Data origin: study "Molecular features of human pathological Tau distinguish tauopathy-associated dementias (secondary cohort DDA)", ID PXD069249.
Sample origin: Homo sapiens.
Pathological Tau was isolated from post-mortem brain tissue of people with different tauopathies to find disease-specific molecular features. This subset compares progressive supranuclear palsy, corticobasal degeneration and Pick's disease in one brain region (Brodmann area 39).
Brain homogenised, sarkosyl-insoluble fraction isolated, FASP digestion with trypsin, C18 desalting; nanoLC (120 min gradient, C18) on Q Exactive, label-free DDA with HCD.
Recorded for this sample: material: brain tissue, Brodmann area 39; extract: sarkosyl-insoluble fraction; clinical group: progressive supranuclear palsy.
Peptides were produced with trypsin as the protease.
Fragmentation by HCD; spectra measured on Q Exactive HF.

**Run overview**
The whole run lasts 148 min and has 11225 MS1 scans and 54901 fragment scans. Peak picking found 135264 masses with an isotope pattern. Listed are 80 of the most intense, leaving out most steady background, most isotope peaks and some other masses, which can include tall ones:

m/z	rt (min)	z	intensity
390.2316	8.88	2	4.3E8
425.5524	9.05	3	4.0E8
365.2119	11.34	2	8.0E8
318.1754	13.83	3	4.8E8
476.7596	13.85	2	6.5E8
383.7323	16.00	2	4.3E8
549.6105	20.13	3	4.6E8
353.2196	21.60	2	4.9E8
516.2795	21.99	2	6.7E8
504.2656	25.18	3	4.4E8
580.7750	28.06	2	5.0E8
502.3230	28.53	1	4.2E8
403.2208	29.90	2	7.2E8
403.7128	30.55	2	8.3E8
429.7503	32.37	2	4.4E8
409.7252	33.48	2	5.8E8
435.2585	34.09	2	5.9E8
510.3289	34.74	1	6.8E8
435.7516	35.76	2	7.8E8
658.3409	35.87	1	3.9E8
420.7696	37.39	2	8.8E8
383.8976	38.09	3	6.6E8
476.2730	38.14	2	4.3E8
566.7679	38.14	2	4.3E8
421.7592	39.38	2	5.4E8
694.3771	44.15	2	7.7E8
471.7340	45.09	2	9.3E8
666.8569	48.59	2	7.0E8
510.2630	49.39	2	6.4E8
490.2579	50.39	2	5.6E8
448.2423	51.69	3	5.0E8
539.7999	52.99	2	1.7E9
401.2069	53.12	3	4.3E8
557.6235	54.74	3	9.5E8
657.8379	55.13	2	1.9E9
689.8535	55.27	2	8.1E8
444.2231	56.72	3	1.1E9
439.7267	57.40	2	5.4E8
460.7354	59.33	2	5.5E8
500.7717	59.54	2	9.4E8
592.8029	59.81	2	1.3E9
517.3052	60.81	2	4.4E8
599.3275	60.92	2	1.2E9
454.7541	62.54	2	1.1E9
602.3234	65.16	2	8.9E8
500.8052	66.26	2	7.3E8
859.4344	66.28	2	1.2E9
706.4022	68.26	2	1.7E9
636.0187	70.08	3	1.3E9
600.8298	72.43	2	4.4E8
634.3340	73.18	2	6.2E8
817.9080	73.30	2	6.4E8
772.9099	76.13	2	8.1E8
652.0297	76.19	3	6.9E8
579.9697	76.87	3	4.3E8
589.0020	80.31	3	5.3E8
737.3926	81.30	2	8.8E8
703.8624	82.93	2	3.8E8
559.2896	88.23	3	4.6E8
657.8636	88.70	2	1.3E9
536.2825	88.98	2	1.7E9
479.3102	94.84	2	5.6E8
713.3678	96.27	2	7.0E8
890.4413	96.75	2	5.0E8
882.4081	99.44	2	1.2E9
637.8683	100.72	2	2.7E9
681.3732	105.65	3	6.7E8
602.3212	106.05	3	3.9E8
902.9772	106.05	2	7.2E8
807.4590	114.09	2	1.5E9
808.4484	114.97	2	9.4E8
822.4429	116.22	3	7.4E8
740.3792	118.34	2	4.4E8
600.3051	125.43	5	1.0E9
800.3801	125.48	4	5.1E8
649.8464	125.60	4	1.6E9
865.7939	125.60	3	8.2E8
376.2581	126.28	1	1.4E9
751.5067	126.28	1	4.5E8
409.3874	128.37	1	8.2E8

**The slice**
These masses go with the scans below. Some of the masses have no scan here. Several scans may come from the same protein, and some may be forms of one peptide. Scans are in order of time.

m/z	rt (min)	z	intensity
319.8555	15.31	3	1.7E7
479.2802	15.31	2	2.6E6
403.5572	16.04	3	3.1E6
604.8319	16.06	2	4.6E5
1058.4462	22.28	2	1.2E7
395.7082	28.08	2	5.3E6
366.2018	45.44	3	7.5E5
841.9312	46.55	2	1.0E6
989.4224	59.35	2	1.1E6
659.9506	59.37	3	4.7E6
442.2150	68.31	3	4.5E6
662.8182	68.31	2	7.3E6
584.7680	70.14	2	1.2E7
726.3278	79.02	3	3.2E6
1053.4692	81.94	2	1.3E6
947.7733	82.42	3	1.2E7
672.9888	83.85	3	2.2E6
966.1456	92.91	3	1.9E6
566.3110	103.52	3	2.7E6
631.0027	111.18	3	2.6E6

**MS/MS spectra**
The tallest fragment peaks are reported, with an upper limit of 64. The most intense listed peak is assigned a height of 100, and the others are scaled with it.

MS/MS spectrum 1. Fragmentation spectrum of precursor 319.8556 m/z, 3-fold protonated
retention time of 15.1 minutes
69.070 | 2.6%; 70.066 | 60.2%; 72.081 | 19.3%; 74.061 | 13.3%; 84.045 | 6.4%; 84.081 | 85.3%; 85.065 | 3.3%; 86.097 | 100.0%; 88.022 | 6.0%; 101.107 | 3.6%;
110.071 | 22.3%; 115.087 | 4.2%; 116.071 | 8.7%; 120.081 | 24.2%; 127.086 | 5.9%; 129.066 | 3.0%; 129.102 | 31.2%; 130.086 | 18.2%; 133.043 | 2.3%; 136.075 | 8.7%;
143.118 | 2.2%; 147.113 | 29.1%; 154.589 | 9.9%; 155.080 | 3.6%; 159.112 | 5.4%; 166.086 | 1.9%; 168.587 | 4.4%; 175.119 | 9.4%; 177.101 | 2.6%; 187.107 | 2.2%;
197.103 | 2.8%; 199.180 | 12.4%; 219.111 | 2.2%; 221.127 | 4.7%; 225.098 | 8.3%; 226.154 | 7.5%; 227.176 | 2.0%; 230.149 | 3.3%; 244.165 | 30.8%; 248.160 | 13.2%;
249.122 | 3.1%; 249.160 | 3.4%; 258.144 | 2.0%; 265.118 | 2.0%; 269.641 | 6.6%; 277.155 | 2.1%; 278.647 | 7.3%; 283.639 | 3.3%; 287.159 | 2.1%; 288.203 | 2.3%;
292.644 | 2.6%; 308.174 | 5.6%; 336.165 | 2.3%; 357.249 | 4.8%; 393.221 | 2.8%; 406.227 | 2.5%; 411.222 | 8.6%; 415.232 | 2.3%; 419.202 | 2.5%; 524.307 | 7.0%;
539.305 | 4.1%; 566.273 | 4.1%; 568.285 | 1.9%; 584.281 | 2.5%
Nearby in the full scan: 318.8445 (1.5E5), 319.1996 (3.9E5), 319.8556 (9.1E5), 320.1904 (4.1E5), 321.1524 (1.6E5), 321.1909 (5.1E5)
Labelled peaks:
| m/z | ion |
|---|---|
| 147.11 | y1+ +K |
| 74.06 | y1++ |
| 244.17 | y2+ +P |
| 357.25 | y3+ +L |
| 415.23 | y7++ |
| 277.16 | y7+++ |
| 177.10 | b3++ +KSH |
| 406.23 | b7++ |
| 129.10 | y1-H2O+ |
| 130.09 | y1-NH3+ |
| 226.15 | y2-H2O+ |
| 336.17 | b3-NH3+ |
| 168.59 | b3-NH3++ |
| 219.11 | b4-NH3++ |
| 584.28 | b5-NH3+ |
| 292.64 | b5-NH3++ |
| 101.11 | a1+ |
| 197.10 | internal SH-CO |
| 221.13 | internal TF-CO |
| 225.10 | internal SH |
| 249.12 | internal TF |
| 70.07 | P immonium |
| 84.08 | K-NH3 immonium |
| 86.10 | L/I immonium |
| 110.07 | H immonium |
| 120.08 | F immonium |
Peptide: KSHTFLPK - 99%

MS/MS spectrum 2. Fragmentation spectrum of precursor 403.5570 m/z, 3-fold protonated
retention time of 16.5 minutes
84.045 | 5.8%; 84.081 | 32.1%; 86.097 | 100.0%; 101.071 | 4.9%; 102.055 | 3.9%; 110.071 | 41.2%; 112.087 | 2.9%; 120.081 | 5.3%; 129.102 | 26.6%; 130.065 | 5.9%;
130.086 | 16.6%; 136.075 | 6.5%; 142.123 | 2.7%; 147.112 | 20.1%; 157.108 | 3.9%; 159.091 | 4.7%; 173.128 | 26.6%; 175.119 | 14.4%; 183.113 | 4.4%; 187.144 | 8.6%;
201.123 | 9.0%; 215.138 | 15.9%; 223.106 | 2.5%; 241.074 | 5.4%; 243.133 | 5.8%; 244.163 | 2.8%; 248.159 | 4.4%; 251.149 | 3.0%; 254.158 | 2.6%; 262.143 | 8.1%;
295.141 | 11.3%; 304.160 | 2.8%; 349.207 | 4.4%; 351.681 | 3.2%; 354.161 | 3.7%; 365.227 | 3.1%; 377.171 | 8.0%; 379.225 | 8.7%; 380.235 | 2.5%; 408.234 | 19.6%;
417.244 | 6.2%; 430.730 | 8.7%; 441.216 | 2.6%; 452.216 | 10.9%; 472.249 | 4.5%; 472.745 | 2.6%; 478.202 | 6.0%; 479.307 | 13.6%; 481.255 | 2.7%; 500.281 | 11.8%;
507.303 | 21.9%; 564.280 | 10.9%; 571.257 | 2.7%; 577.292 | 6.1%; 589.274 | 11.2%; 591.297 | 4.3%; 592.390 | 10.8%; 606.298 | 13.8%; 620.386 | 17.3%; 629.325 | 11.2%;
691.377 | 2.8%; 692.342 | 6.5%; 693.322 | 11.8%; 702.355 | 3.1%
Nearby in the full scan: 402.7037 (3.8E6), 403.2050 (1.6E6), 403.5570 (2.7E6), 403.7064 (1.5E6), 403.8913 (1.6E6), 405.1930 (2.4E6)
Labelled peaks:
| m/z | ion |
|---|---|
| 147.11 | y1+ +K |
| 248.16 | y2+ +T |
| 349.21 | y3+ +T |
| 452.22 | y4+ +C |
| 589.27 | y5+ +H |
| 295.14 | y5++ |
| 702.36 | y6+ +L |
| 351.68 | y6++ |
| 254.16 | b2+ +RP |
| 408.23 | b4+ +PG |
| 507.30 | b5+ +V |
| 620.39 | b6+ +L |
| 379.23 | b7++ +H |
| 430.73 | b8++ +C |
| 481.26 | b9++ +T |
| 129.10 | y1-H2O+ |
| 130.09 | y1-NH3+ |
| 472.25 | b9-H2O++ |
| 472.75 | b9-NH3++ |
| 479.31 | a5+ |
| 592.39 | a6+ |
| 241.07 | internal HC |
| 251.15 | internal LH |
| 354.16 | internal LHC |
| 84.08 | K-NH3 immonium |
| 86.10 | L/I immonium |
| 110.07 | H immonium |
| 112.09 | R-NH3 immonium |
Peptide: RPPGVLHCTTK - 99%

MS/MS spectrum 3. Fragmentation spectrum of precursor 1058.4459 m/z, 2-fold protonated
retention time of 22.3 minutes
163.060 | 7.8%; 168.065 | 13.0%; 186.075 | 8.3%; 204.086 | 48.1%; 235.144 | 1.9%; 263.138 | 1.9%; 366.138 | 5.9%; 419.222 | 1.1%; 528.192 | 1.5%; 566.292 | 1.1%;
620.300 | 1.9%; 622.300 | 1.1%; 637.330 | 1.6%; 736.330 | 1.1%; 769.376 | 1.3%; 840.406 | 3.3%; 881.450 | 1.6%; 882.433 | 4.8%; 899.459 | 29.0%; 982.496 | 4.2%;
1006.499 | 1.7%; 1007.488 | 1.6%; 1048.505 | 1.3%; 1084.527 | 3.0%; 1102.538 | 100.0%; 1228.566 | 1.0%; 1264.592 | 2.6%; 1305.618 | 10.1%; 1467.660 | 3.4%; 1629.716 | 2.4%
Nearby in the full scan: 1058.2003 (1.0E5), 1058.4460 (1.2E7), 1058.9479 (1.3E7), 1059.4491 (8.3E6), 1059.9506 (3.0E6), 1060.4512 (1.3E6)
Labelled peaks:
| m/z | ion |
|---|---|
| 419.22 | y4+ |
| 566.29 | y5+ +F |
| 637.33 | y6+ +A |
| 263.14 | b2+ +YV |
| 620.30 | y6-NH3+ |
| 736.33 | b7-NH3+ |
| 235.14 | a2+ |
| 168.07 | HexNAc-2H2O oxonium |
| 186.08 | HexNAc-H2O oxonium |
| 204.09 | HexNAc oxonium |
| 366.14 | HexHexNAc oxonium |
| 528.19 | Hex2HexNAc oxonium |
| 899.46 | Y0+ |
| 1102.54 | Y1+ |
| 1305.62 | Y2+ |
| 1467.66 | Y3+ |
| 1629.72 | Y4+ |
Peptide: YVAFN(+1216.42)GTK - 90%

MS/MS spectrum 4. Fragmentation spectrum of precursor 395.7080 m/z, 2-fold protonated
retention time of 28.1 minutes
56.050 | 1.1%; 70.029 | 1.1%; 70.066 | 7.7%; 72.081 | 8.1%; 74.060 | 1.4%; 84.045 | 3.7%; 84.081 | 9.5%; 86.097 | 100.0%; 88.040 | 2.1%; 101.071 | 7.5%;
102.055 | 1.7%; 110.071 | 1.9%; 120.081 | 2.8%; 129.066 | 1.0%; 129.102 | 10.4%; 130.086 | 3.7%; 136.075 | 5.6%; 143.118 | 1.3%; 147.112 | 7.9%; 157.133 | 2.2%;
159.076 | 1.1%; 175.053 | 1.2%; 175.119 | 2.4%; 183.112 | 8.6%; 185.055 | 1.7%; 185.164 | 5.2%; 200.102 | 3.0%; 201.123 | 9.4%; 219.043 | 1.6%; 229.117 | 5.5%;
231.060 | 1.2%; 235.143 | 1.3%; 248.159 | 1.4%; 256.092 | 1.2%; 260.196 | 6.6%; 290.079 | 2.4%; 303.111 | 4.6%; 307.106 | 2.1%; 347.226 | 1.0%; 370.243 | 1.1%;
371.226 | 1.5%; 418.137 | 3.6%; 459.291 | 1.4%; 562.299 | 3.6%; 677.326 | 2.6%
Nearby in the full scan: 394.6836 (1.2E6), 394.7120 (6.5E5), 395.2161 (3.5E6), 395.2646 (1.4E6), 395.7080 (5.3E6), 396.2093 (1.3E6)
Labelled peaks:
| m/z | ion |
|---|---|
| 147.11 | y1+ +K |
| 260.20 | y2+ +L |
| 459.29 | y4+ +AQ |
| 562.30 | y5+ +C |
| 677.33 | y6+ +D |
| 229.12 | b2+ +LD |
| 129.10 | y1-H2O+ |
| 130.09 | y1-NH3+ |
| 370.24 | y3-H2O+ |
| 371.23 | y3-NH3+ |
| 201.12 | a2+ |
| 175.05 | internal CA |
| 200.10 | internal AQ |
| 219.04 | internal DC |
| 290.08 | internal DCA |
| 303.11 | internal CAQ |
| 418.14 | internal DCAQ |
| 84.05 | Q-NH3 immonium |
| 84.08 | K-NH3 immonium |
| 86.10 | L/I immonium |
| 88.04 | D immonium |
| 101.07 | Q immonium |
Peptide: LDCAQLK - 99%

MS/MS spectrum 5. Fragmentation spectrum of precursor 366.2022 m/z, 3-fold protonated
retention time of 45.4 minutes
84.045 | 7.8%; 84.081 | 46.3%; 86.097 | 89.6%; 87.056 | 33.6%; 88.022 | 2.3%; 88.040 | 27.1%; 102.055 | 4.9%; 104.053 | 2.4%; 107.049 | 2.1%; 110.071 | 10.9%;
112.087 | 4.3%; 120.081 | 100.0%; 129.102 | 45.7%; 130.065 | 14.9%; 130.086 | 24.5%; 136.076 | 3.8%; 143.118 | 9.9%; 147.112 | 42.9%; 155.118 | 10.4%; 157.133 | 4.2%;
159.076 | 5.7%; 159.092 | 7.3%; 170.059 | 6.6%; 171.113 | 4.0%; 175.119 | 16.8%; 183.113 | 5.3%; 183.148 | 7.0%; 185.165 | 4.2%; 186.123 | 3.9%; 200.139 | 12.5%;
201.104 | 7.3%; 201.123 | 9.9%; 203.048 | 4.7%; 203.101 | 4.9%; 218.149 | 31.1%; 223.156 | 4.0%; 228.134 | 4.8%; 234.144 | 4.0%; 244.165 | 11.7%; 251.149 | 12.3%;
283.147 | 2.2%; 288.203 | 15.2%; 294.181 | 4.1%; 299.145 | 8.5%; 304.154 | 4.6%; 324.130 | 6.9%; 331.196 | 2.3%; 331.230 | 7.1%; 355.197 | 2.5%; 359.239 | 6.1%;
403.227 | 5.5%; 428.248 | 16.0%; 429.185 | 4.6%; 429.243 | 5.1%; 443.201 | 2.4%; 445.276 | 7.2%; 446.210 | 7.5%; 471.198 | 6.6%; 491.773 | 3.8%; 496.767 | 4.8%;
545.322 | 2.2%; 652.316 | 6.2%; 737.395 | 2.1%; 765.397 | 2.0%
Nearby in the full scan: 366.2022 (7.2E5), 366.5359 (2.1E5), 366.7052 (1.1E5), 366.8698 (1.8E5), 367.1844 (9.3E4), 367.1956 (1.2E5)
Labelled peaks:
| m/z | ion |
|---|---|
| 147.11 | y1+ +K |
| 218.15 | y2+ +A |
| 331.23 | y3+ +I |
| 445.28 | y4+ +N |
| 491.77 | y8++ |
| 652.32 | b5+ |
| 129.10 | y1-H2O+ |
| 130.09 | y1-NH3+ |
| 200.14 | y2-H2O+ |
| 201.12 | y2-NH3+ |
| 428.25 | y4-NH3+ |
| 87.06 | a1+ |
| 228.13 | internal NI |
| 84.08 | K-NH3 immonium |
| 86.10 | L/I immonium |
| 112.09 | R-NH3 immonium |
| 120.08 | F immonium |
Peptide: NSRFFNIAK - 99%

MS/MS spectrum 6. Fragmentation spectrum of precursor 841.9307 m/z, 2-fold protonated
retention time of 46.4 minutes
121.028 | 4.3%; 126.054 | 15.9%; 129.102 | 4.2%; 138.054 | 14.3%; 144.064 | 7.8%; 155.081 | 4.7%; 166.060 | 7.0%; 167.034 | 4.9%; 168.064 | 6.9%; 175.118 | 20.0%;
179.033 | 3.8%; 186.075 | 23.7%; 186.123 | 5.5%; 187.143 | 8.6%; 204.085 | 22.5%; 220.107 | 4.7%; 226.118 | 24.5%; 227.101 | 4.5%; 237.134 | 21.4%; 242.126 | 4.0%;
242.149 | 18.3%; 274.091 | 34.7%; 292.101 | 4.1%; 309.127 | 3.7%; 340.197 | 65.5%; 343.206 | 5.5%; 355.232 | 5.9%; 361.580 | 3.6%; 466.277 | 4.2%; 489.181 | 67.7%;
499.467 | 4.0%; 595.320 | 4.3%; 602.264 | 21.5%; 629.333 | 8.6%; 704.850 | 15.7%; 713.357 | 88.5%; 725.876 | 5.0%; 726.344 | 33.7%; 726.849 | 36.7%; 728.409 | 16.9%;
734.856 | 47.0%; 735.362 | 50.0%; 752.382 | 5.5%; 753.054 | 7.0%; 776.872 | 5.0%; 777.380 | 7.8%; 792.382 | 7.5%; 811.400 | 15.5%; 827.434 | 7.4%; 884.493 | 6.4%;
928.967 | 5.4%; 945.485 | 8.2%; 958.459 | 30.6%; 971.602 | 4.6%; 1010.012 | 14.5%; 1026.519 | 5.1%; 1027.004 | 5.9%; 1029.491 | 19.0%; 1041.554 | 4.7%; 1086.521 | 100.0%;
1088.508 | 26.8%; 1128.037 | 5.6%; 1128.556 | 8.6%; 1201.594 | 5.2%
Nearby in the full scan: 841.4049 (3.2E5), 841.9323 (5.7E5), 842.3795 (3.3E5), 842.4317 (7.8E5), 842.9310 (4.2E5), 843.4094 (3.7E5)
Labelled peaks:
| m/z | ion |
|---|---|
| 175.12 | y1+ +R |
| 466.28 | y3+ +YK |
| 595.32 | y4+ +E |
| 811.40 | y6+ +SE |
| 958.46 | y7+ +F |
| 1029.49 | y8+ +A |
| 1086.52 | y9+ +G |
| 187.14 | a2+ |
Peptide: ITPGARGAFSEEYKR with an M+1 precursor - 90%

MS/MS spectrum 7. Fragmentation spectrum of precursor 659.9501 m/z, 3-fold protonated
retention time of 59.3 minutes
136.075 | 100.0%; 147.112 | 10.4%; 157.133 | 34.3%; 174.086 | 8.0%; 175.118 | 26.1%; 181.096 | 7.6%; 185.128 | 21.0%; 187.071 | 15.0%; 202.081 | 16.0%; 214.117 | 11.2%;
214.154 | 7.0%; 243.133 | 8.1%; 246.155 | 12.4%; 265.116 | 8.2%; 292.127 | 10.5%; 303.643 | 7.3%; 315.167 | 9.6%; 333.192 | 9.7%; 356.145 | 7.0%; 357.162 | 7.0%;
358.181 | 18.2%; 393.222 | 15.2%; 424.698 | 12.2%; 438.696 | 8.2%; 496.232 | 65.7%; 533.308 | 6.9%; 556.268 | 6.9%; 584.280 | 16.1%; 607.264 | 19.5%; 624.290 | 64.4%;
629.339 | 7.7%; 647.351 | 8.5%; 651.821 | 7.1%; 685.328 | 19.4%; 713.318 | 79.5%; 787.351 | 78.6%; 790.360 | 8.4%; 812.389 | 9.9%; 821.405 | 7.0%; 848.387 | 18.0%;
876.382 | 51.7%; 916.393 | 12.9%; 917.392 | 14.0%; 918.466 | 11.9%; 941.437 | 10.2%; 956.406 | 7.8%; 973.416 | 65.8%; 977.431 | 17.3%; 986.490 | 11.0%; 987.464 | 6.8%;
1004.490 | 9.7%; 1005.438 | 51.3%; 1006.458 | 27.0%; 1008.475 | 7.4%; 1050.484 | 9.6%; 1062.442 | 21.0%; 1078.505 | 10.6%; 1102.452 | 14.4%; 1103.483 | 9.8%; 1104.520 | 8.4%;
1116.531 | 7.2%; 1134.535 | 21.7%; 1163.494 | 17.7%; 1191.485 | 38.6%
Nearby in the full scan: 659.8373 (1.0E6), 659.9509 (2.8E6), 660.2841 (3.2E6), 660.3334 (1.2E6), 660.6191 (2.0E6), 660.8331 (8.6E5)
Labelled peaks:
| m/z | ion |
|---|---|
| 175.12 | y1+ +R |
| 246.16 | y2+ +A |
| 393.22 | y3+ +F |
| 496.23 | y4+ +C |
| 624.29 | y5+ +Q |
| 787.35 | y6+ +Y |
| 916.39 | y7+ +E |
| 973.42 | y8+ +G |
| 1102.45 | y9+ +E |
| 917.39 | y15++ |
| 202.08 | b3+ +SGG |
| 358.18 | b4+ +R |
| 584.28 | b6+ +PE |
| 713.32 | b7+ +E |
| 357.16 | b7++ |
| 876.38 | b8+ +Y |
| 438.70 | b8++ |
| 1062.44 | b10+ +EG |
| 1191.49 | b11+ +E |
| 607.26 | y5-NH3+ |
| 174.09 | a3+ |
| 685.33 | a7+ |
| 848.39 | a8+ |
| 1163.49 | a11+ |
| 187.07 | internal EG |
| 292.13 | internal YQ |
| 356.15 | internal PEE |
| 136.08 | Y immonium |
Peptide: SGGRPEEYEGEYQCFAR - 99%

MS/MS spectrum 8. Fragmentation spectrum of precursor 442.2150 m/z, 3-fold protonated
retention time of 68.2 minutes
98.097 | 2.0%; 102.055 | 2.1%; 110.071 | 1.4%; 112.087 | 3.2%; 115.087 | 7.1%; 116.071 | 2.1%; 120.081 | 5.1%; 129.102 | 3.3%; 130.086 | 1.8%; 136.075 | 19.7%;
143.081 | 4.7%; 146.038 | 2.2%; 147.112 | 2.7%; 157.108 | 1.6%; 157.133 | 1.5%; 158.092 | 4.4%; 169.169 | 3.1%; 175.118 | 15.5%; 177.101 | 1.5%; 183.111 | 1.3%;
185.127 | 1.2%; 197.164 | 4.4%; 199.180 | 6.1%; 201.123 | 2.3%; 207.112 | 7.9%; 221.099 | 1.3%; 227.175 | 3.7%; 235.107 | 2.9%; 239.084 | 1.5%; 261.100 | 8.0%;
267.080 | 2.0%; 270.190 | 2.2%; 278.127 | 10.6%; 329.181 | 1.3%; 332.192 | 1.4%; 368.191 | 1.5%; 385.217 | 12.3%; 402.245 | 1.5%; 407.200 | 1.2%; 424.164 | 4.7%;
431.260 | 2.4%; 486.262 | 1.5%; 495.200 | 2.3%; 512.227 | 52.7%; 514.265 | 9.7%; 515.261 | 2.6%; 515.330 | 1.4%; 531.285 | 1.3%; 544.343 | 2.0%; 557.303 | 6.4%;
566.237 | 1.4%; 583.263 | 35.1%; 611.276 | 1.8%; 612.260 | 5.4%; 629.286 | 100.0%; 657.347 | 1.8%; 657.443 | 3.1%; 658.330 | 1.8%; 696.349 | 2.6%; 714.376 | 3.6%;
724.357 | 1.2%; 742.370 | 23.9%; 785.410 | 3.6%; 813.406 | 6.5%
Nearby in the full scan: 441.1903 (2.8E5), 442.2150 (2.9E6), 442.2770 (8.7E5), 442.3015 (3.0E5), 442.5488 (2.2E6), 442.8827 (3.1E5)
Labelled peaks:
| m/z | ion |
|---|---|
| 175.12 | y1+ +R |
| 278.13 | y2+ +C |
| 221.10 | y3++ +Y |
| 512.23 | y4+ +A |
| 583.26 | y5+ +A |
| 696.35 | y6+ +L |
| 270.19 | b2+ +RL |
| 385.22 | b3+ +D |
| 514.27 | b4+ +E |
| 629.29 | b5+ +D |
| 742.37 | b6+ +L |
| 813.41 | b7+ +A |
| 157.11 | y1-H2O+ |
| 158.09 | y1-NH3+ |
| 261.10 | y2-NH3+ |
| 424.16 | y3-NH3+ |
| 495.20 | y4-NH3+ |
| 566.24 | y5-NH3+ |
| 368.19 | b3-NH3+ |
| 611.28 | b5-H2O+ |
| 612.26 | b5-NH3+ |
| 724.36 | b6-H2O+ |
| 486.26 | a4+ |
| 714.38 | a6+ |
| 785.41 | a7+ |
| 115.09 | internal AA-CO |
| 143.08 | internal AA |
| 157.13 | internal LA-CO |
| 185.13 | internal LA |
| 207.11 | internal AY-CO |
| 235.11 | internal AY |
| 239.08 | internal YC-CO |
| 267.08 | internal YC |
| 102.06 | E immonium |
| 112.09 | R-NH3 immonium |
| 136.08 | Y immonium |
Peptide: RLDEDLAAYCR - 99%

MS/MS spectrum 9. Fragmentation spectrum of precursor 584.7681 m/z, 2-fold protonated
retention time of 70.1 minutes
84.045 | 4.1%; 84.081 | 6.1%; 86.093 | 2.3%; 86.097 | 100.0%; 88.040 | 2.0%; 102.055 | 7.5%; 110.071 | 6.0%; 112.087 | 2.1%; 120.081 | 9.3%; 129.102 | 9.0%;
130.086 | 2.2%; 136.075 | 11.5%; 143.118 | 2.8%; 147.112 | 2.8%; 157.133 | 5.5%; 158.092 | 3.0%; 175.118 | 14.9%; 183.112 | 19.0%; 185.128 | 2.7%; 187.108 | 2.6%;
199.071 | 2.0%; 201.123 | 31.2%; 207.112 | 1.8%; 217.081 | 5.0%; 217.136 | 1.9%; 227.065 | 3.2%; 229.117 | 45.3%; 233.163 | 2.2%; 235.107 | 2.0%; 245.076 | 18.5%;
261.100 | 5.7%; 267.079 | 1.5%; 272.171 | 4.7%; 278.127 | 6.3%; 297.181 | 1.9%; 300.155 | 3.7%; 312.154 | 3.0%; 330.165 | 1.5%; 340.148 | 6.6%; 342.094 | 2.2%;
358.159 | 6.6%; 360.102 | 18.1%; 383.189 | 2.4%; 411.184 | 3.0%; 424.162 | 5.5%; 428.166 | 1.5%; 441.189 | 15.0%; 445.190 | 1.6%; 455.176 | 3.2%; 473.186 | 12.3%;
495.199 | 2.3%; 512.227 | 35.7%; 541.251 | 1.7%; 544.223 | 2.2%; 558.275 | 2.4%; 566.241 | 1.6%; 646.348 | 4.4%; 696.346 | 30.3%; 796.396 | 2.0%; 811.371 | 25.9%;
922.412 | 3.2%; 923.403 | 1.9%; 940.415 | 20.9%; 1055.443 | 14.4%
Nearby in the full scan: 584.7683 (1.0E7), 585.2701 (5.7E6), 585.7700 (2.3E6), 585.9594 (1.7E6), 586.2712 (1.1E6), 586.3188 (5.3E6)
Compared with scan 8, this peptide measures about 156.10 Da lighter. The peaks in common include that scan's y1+, y2+, y4+ and y6+. Shifted by that mass: that scan's b3+ to 229.12 (b2+ here), b4+ to 358.16 (b3+ here), b5+ to 473.19 (b4+ here).
Labelled peaks:
| m/z | ion |
|---|---|
| 175.12 | y1+ +R |
| 278.13 | y2+ +C |
| 441.19 | y3+ +Y |
| 512.23 | y4+ +A |
| 696.35 | y6+ +LA |
| 811.37 | y7+ +D |
| 940.42 | y8+ +E |
| 1055.44 | y9+ +D |
| 229.12 | b2+ +LD |
| 358.16 | b3+ +E |
| 473.19 | b4+ +D |
| 158.09 | y1-NH3+ |
| 261.10 | y2-NH3+ |
| 424.16 | y3-NH3+ |
| 495.20 | y4-NH3+ |
| 566.24 | y5-NH3+ |
| 922.41 | y8-H2O+ |
| 340.15 | b3-H2O+ |
| 455.18 | b4-H2O+ |
| 201.12 | a2+ |
| 330.17 | a3+ |
| 445.19 | a4+ |
| 157.13 | internal LA-CO |
| 185.13 | internal LA |
| 207.11 | internal AY-CO |
| 217.08 | internal DE-CO |
| 227.07 | internal DE-H2O |
| 235.11 | internal AY |
| 245.08 | internal DE |
| 267.08 | internal YC |
| 300.16 | internal DLA |
| 342.09 | internal DED-H2O |
| 360.10 | internal DED |
| 84.05 | E-H2O immonium |
| 86.10 | L/I immonium |
| 88.04 | D immonium |
| 102.06 | E immonium |
| 112.09 | R-NH3 immonium |
| 136.08 | Y immonium |
Peptide: LDEDLAAYCR - 99%

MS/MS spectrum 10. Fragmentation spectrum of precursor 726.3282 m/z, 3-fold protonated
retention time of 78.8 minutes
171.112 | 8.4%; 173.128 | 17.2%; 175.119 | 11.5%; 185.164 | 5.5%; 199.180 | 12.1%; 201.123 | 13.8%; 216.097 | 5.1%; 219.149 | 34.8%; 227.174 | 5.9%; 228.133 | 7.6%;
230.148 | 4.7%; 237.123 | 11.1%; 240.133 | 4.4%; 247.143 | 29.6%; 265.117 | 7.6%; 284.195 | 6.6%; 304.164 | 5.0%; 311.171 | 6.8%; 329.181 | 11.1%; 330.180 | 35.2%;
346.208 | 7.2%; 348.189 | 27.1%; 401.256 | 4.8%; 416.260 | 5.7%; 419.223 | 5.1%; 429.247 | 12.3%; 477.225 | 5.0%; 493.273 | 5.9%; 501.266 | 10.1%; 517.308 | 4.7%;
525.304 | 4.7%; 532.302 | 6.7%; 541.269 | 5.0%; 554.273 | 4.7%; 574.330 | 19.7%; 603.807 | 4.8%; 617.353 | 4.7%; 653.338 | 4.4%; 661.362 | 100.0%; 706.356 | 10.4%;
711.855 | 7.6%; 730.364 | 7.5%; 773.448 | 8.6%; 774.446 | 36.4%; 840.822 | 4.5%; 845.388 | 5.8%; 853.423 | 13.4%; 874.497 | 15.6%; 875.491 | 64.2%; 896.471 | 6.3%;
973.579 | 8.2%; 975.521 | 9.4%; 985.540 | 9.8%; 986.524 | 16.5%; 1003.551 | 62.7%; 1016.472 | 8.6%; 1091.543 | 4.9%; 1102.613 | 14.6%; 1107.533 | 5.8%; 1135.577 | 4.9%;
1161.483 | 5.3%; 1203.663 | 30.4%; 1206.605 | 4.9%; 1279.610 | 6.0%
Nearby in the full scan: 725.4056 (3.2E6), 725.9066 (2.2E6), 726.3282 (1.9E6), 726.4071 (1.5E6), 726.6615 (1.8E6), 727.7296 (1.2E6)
Labelled peaks:
| m/z | ion |
|---|---|
| 348.19 | y3+ +SNK |
| 419.22 | y4+ +A |
| 532.30 | y5+ +L |
| 706.36 | y6+ +C(+71.04) |
| 853.42 | y7+ +F |
| 1016.47 | y8+ +Y |
| 329.18 | b3+ +ITN |
| 1161.48 | b11+ |
| 330.18 | y3-H2O+ |
| 311.17 | b3-H2O+ |
Peptide: ITNVSEEDSGEYFC(+71.04)LASNK - 40%

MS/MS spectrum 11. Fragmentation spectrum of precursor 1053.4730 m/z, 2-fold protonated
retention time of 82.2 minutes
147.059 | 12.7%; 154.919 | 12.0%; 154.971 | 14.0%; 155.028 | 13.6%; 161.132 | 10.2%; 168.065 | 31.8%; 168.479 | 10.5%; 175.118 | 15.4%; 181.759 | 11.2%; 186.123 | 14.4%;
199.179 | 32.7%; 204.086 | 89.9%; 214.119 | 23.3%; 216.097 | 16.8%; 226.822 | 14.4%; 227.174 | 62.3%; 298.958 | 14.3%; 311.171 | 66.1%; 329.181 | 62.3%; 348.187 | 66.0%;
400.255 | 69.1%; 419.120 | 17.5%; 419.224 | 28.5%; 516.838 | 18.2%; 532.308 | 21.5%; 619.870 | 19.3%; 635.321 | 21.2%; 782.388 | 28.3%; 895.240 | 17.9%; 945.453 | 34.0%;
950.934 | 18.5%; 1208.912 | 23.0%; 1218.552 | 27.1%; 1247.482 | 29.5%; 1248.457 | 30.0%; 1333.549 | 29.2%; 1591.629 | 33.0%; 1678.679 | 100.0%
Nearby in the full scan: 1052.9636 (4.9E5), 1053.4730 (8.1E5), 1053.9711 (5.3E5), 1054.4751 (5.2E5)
Labelled peaks:
| m/z | ion |
|---|---|
| 348.19 | y3+ +SNK |
| 419.22 | y4+ +A |
| 532.31 | y5+ +L |
| 635.32 | y6+ +C |
| 782.39 | y7+ +F |
| 945.45 | y8+ +Y |
| 1218.55 | y11+ +SGE |
| 1333.55 | y12+ +D |
| 1591.63 | y14+ +EE |
| 1678.68 | y15+ +S |
| 329.18 | b3+ +ITN |
| 311.17 | b3-H2O+ |
| 186.12 | internal NV-CO |
| 214.12 | internal NV |
| 216.10 | internal TN |
Peptide: ITNVSEEDSGEYFCLASNK - 99%

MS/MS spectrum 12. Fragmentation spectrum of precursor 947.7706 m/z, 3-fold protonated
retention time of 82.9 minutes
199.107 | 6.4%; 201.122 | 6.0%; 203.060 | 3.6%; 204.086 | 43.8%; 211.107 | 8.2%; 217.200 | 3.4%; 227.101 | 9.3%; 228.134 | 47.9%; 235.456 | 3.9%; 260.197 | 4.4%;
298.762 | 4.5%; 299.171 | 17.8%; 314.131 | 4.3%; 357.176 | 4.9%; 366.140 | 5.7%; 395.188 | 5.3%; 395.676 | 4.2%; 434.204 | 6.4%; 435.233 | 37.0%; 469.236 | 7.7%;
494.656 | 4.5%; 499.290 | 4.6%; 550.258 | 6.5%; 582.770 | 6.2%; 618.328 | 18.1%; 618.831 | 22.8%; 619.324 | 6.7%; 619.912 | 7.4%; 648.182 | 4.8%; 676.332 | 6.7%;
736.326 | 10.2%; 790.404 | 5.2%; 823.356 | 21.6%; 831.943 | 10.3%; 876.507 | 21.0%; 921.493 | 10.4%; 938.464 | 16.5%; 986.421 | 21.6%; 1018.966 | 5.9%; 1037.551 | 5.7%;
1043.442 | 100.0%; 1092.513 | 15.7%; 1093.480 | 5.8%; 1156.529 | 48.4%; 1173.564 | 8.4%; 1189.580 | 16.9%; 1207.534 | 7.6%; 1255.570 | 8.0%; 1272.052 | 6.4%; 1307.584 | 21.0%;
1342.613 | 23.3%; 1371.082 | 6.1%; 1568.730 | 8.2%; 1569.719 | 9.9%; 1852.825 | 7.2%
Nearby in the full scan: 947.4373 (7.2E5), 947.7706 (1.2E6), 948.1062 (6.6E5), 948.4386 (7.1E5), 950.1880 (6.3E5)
Labelled peaks:
| m/z | ion |
|---|---|
| 435.23 | y3+ +YPR |
| 550.26 | y4+ +D |
| 736.33 | y6+ +GE |
| 823.36 | y7+ +S |
| 986.42 | y8+ +Y |
| 1043.44 | y9+ +G |
| 1156.53 | y10+ +I |
| 1342.61 | y12+ +SV |
| 1568.73 | y14+ +PE |
| 1018.97 | y19++ |
| 1092.51 | y20++ +F |
| 1207.53 | y22++ +N(+0.98)D |
| 1272.05 | y23++ +E |
| 1307.58 | y24++ +A |
| 228.13 | b2+ +VQ |
| 299.17 | b3+ +A |
| 211.11 | b2-NH3+ |
| 1255.57 | b12-H2O+ |
| 199.11 | internal PE-CO |
| 227.10 | internal PE |
| 314.13 | internal PES |
Peptide: VQAEN(+0.98)DFGKGPEPESVIGYSGEDYPR - 90% or VQAENDFGKGPEPESVIGYSGEDYPR with an M+1 precursor - 5%
The 1 Da shift has two readings: isotope or deamidation.

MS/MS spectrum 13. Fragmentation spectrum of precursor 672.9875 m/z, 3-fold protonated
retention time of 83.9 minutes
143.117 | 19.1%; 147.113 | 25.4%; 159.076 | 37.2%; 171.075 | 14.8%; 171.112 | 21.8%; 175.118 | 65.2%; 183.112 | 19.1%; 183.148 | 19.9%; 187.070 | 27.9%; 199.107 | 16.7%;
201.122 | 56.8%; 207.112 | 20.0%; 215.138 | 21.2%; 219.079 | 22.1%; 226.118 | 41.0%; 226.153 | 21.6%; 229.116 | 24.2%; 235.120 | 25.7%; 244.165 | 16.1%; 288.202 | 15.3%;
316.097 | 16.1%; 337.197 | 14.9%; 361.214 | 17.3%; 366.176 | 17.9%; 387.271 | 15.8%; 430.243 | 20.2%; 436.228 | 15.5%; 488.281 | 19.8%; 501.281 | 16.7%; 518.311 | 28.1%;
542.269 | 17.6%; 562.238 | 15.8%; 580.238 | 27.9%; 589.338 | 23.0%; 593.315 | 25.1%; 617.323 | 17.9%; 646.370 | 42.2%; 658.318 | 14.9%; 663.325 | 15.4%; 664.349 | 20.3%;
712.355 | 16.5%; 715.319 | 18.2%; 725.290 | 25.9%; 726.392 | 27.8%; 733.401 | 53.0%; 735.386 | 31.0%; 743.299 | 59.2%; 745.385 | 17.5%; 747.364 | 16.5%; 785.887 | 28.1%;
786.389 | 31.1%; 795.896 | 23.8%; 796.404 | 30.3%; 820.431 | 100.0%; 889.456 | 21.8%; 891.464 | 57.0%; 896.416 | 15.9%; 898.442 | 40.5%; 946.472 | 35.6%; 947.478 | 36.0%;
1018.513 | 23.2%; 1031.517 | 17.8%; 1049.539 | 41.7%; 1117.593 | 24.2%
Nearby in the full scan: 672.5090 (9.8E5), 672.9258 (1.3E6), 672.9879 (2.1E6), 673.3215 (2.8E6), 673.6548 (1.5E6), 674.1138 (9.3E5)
Labelled peaks:
| m/z | ion |
|---|---|
| 175.12 | y1+ +R |
| 288.20 | y2+ +L |
| 387.27 | y3+ +V |
| 518.31 | y4+ +M |
| 646.37 | y5+ +Q |
| 733.40 | y6+ +S |
| 820.43 | y7+ +S |
| 891.46 | y8+ +A |
| 1049.54 | y10+ +GT |
| 199.11 | b2+ +TP |
| 580.24 | b5+ +SFM(+15.99) |
| 743.30 | b6+ +Y |
| 501.28 | y4-NH3+ |
| 1031.52 | y10-H2O+ |
| 562.24 | b5-H2O+ |
| 725.29 | b6-H2O+ |
| 171.11 | a2+ |
Peptide: TPSFM(+15.99)YPQGTASSQMVLR - 99%

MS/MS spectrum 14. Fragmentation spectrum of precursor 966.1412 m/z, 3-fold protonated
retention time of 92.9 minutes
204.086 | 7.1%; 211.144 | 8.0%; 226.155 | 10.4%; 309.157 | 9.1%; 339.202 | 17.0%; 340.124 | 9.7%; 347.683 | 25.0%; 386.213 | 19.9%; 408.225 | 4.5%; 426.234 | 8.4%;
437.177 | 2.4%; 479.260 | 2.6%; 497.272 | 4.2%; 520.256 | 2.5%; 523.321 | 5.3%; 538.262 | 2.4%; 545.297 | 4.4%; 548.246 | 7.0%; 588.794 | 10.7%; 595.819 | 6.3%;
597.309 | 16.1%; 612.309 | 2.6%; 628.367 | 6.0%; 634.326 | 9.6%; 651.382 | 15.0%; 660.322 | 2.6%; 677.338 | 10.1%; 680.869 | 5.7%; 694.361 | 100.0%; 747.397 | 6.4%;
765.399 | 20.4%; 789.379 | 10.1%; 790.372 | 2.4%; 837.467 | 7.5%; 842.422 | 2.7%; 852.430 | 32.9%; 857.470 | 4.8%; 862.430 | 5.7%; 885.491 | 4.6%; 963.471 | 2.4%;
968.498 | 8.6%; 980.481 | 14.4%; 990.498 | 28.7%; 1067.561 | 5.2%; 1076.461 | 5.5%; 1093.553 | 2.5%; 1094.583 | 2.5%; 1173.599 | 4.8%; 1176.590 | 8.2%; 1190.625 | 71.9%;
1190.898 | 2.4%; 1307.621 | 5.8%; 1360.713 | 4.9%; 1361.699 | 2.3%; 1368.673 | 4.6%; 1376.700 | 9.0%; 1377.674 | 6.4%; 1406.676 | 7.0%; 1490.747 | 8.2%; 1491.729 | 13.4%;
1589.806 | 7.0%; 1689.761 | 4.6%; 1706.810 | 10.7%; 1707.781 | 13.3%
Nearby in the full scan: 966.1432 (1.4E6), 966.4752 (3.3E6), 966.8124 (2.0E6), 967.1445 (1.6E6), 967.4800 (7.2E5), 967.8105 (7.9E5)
Labelled peaks:
| m/z | ion |
|---|---|
| 386.21 | y3+ +PNR |
| 597.31 | y5+ +PN |
| 694.36 | y6+ +P |
| 347.68 | y6++ |
| 765.40 | y7+ +A |
| 852.43 | y8+ +S |
| 980.48 | y9+ +Q |
| 1093.55 | y10+ +L |
| 1190.63 | y11+ +P |
| 595.82 | y11++ |
| 1376.70 | y13+ +GE |
| 1490.75 | y14+ +N |
| 1589.81 | y15+ +V |
| 340.12 | b4+ |
| 437.18 | b5+ +P |
| 862.43 | b9+ |
| 990.50 | b10+ +Q |
| 1176.59 | b11+ +W |
| 588.79 | b11++ |
| 1307.62 | b12+ +M |
| 1406.68 | b13+ +V |
| 789.38 | b15++ +NG |
| 1706.81 | b16+ +E |
| 677.34 | y6-NH3+ |
| 963.47 | y9-NH3+ |
| 1173.60 | y11-NH3+ |
| 548.25 | b6-NH3+ |
| 1689.76 | b16-NH3+ |
| 211.14 | internal PL |
| 226.16 | internal PK |
| 309.16 | internal PPN |
| 339.20 | internal PLQ |
| 426.23 | internal PTVQ |
| 497.27 | internal PLQSA |
| 523.32 | internal PKPTV |
| 612.31 | internal PTVQW |
| 651.38 | internal PKPTVQ |
Peptide: AN(-17.03)GNPKPTVQWMVNGEPLQSAPPNPNR - 35% or ANGN(-17.03)PKPTVQWMVNGEPLQSAPPNPNR - 35%
The fragments leave the site open.

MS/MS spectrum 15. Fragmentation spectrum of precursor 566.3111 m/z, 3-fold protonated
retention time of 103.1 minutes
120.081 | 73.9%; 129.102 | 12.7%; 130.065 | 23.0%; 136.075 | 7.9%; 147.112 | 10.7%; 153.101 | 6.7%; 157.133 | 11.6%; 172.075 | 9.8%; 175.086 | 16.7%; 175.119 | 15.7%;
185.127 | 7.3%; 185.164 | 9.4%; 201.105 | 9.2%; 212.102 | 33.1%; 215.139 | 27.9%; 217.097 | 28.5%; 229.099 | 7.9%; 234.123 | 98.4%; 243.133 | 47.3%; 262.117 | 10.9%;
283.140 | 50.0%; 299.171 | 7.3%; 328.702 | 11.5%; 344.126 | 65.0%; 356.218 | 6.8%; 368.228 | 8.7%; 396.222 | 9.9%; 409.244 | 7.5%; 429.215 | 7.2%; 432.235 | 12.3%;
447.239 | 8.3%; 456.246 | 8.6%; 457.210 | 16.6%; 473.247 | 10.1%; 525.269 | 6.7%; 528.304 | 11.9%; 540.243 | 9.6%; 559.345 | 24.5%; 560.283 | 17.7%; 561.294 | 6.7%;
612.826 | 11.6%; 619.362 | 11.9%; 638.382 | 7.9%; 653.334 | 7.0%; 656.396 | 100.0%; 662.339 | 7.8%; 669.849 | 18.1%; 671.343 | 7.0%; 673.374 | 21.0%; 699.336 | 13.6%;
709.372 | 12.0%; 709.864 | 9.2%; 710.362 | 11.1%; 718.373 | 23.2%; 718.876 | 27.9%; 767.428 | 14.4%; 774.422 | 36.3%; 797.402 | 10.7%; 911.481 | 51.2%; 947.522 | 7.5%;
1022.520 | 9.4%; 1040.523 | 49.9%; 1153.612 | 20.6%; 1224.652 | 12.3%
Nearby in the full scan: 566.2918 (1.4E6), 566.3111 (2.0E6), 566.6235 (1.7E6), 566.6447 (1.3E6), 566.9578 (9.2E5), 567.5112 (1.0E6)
Labelled peaks:
| m/z | ion |
|---|---|
| 147.11 | y1+ +K |
| 559.35 | y5+ |
| 656.40 | y6+ +P |
| 328.70 | y6++ |
| 243.13 | b2+ +IE |
| 356.22 | b3+ +I |
| 699.34 | b6+ +PMD |
| 129.10 | y1-H2O+ |
| 638.38 | y6-H2O+ |
| 767.43 | y7-NH3+ |
| 215.14 | a2+ |
| 671.34 | a6+ |
| 344.13 | internal PMD |
| 409.24 | internal PPTI |
| 457.21 | internal IPMD |
Peptide: IEIPMDLTQPPTITK - 90%

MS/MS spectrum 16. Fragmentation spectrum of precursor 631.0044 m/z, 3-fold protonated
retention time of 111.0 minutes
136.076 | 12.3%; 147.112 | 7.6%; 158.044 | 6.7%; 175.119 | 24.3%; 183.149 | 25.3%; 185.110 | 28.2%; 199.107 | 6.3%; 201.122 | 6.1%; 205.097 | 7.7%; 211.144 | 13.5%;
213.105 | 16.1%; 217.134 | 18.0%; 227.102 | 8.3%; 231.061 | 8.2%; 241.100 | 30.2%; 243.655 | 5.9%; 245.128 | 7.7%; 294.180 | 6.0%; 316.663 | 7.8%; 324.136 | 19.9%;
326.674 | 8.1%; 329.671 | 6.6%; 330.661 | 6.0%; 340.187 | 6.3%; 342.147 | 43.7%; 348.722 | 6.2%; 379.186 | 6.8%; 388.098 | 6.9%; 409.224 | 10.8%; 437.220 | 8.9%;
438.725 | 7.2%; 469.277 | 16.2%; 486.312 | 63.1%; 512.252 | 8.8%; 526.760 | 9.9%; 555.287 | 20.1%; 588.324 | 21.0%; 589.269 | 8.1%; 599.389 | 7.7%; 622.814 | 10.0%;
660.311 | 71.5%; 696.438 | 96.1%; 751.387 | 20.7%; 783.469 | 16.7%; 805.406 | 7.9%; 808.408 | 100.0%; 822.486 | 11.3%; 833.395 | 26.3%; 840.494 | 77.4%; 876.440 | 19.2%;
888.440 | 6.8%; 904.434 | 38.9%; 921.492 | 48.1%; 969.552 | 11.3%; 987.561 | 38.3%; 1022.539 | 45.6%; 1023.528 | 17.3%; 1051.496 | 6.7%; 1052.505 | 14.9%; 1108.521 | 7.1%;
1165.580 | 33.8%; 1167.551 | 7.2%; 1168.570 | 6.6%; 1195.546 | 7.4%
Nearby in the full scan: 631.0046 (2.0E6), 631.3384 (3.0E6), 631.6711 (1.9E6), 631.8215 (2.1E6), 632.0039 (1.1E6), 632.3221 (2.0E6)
Labelled peaks:
| m/z | ion |
|---|---|
| 175.12 | y1+ +R |
| 243.66 | y4++ +PTL |
| 599.39 | y5+ +I |
| 696.44 | y6+ +P |
| 348.72 | y6++ |
| 783.47 | y7+ +S |
| 840.49 | y8+ +G |
| 987.56 | y9+ +F |
| 660.31 | b5+ |
| 330.66 | b5++ |
| 379.19 | b6++ +P |
| 904.43 | b7+ +F |
| 1051.50 | b8+ +F |
| 1108.52 | b9+ +G |
| 1195.55 | b10+ +S |
| 469.28 | y4-NH3+ |
| 822.49 | y8-H2O+ |
| 969.55 | y9-H2O+ |
| 808.41 | y14-H2O++ |
| 589.27 | b10-H2O++ |
| 876.44 | a7+ |
| 183.15 | internal PI-CO |
| 199.11 | internal PT |
| 205.10 | internal FG |
| 211.14 | internal PI |
| 217.13 | internal PF-CO |
| 245.13 | internal PF |
Peptide: TRLDC(+71.04)PFFGSPIPTLR - 70%

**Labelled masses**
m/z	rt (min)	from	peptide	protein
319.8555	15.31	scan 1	KSHTFLPK	CNP
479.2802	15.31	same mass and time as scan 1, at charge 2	KSHTFLPK	CNP
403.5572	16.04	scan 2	RPPGVLHCTTK	CNP
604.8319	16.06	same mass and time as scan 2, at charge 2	RPPGVLHCTTK	CNP
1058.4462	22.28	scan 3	YVAFN(+1216.42)GTK	NFASC
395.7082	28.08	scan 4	LDCAQLK	CNP
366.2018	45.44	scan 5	NSRFFNIAK	NFASC
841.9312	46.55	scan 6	ITPGARGAFSEEYKR with an M+1 precursor	CNP
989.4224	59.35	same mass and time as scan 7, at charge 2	SGGRPEEYEGEYQCFAR	NFASC
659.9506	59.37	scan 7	SGGRPEEYEGEYQCFAR	NFASC
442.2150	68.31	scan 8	RLDEDLAAYCR	CNP
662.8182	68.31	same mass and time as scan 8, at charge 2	RLDEDLAAYCR	CNP
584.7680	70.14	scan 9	LDEDLAAYCR	CNP
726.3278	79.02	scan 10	ITNVSEEDSGEYFC(+71.04)LASNK (only a guess)	NFASC, if the peptide is right
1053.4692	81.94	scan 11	ITNVSEEDSGEYFCLASNK	NFASC
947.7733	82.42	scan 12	VQAEN(+0.98)DFGKGPEPESVIGYSGEDYPR	NFASC
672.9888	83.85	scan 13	TPSFM(+15.99)YPQGTASSQMVLR	NFASC
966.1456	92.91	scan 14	AN(-17.03)GNPKPTVQWMVNGEPLQSAPPNPNR (only a guess)	NFASC, if the peptide is right
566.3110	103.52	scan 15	IEIPMDLTQPPTITK	a variant or close relative of NFASC
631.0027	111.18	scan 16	TRLDC(+71.04)PFFGSPIPTLR (uncertain)	NFASC, if the peptide is right

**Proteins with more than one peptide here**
- Scans 1, 2, 4, 6, 8 and 9: 6 peptides of 2',3'-cyclic-nucleotide 3'-phosphodiesterase (CNP, P09543). These scans cover residues 8-15, 88-112, 156-162 and 245-255 of its 421 residues.
- Scans 3, 5, 7, 11, 12, 13 and 15: 7 peptides of Neurofascin (NFASC, O94856) or of its close relatives. Scans 10, 14 and 16 may belong here too.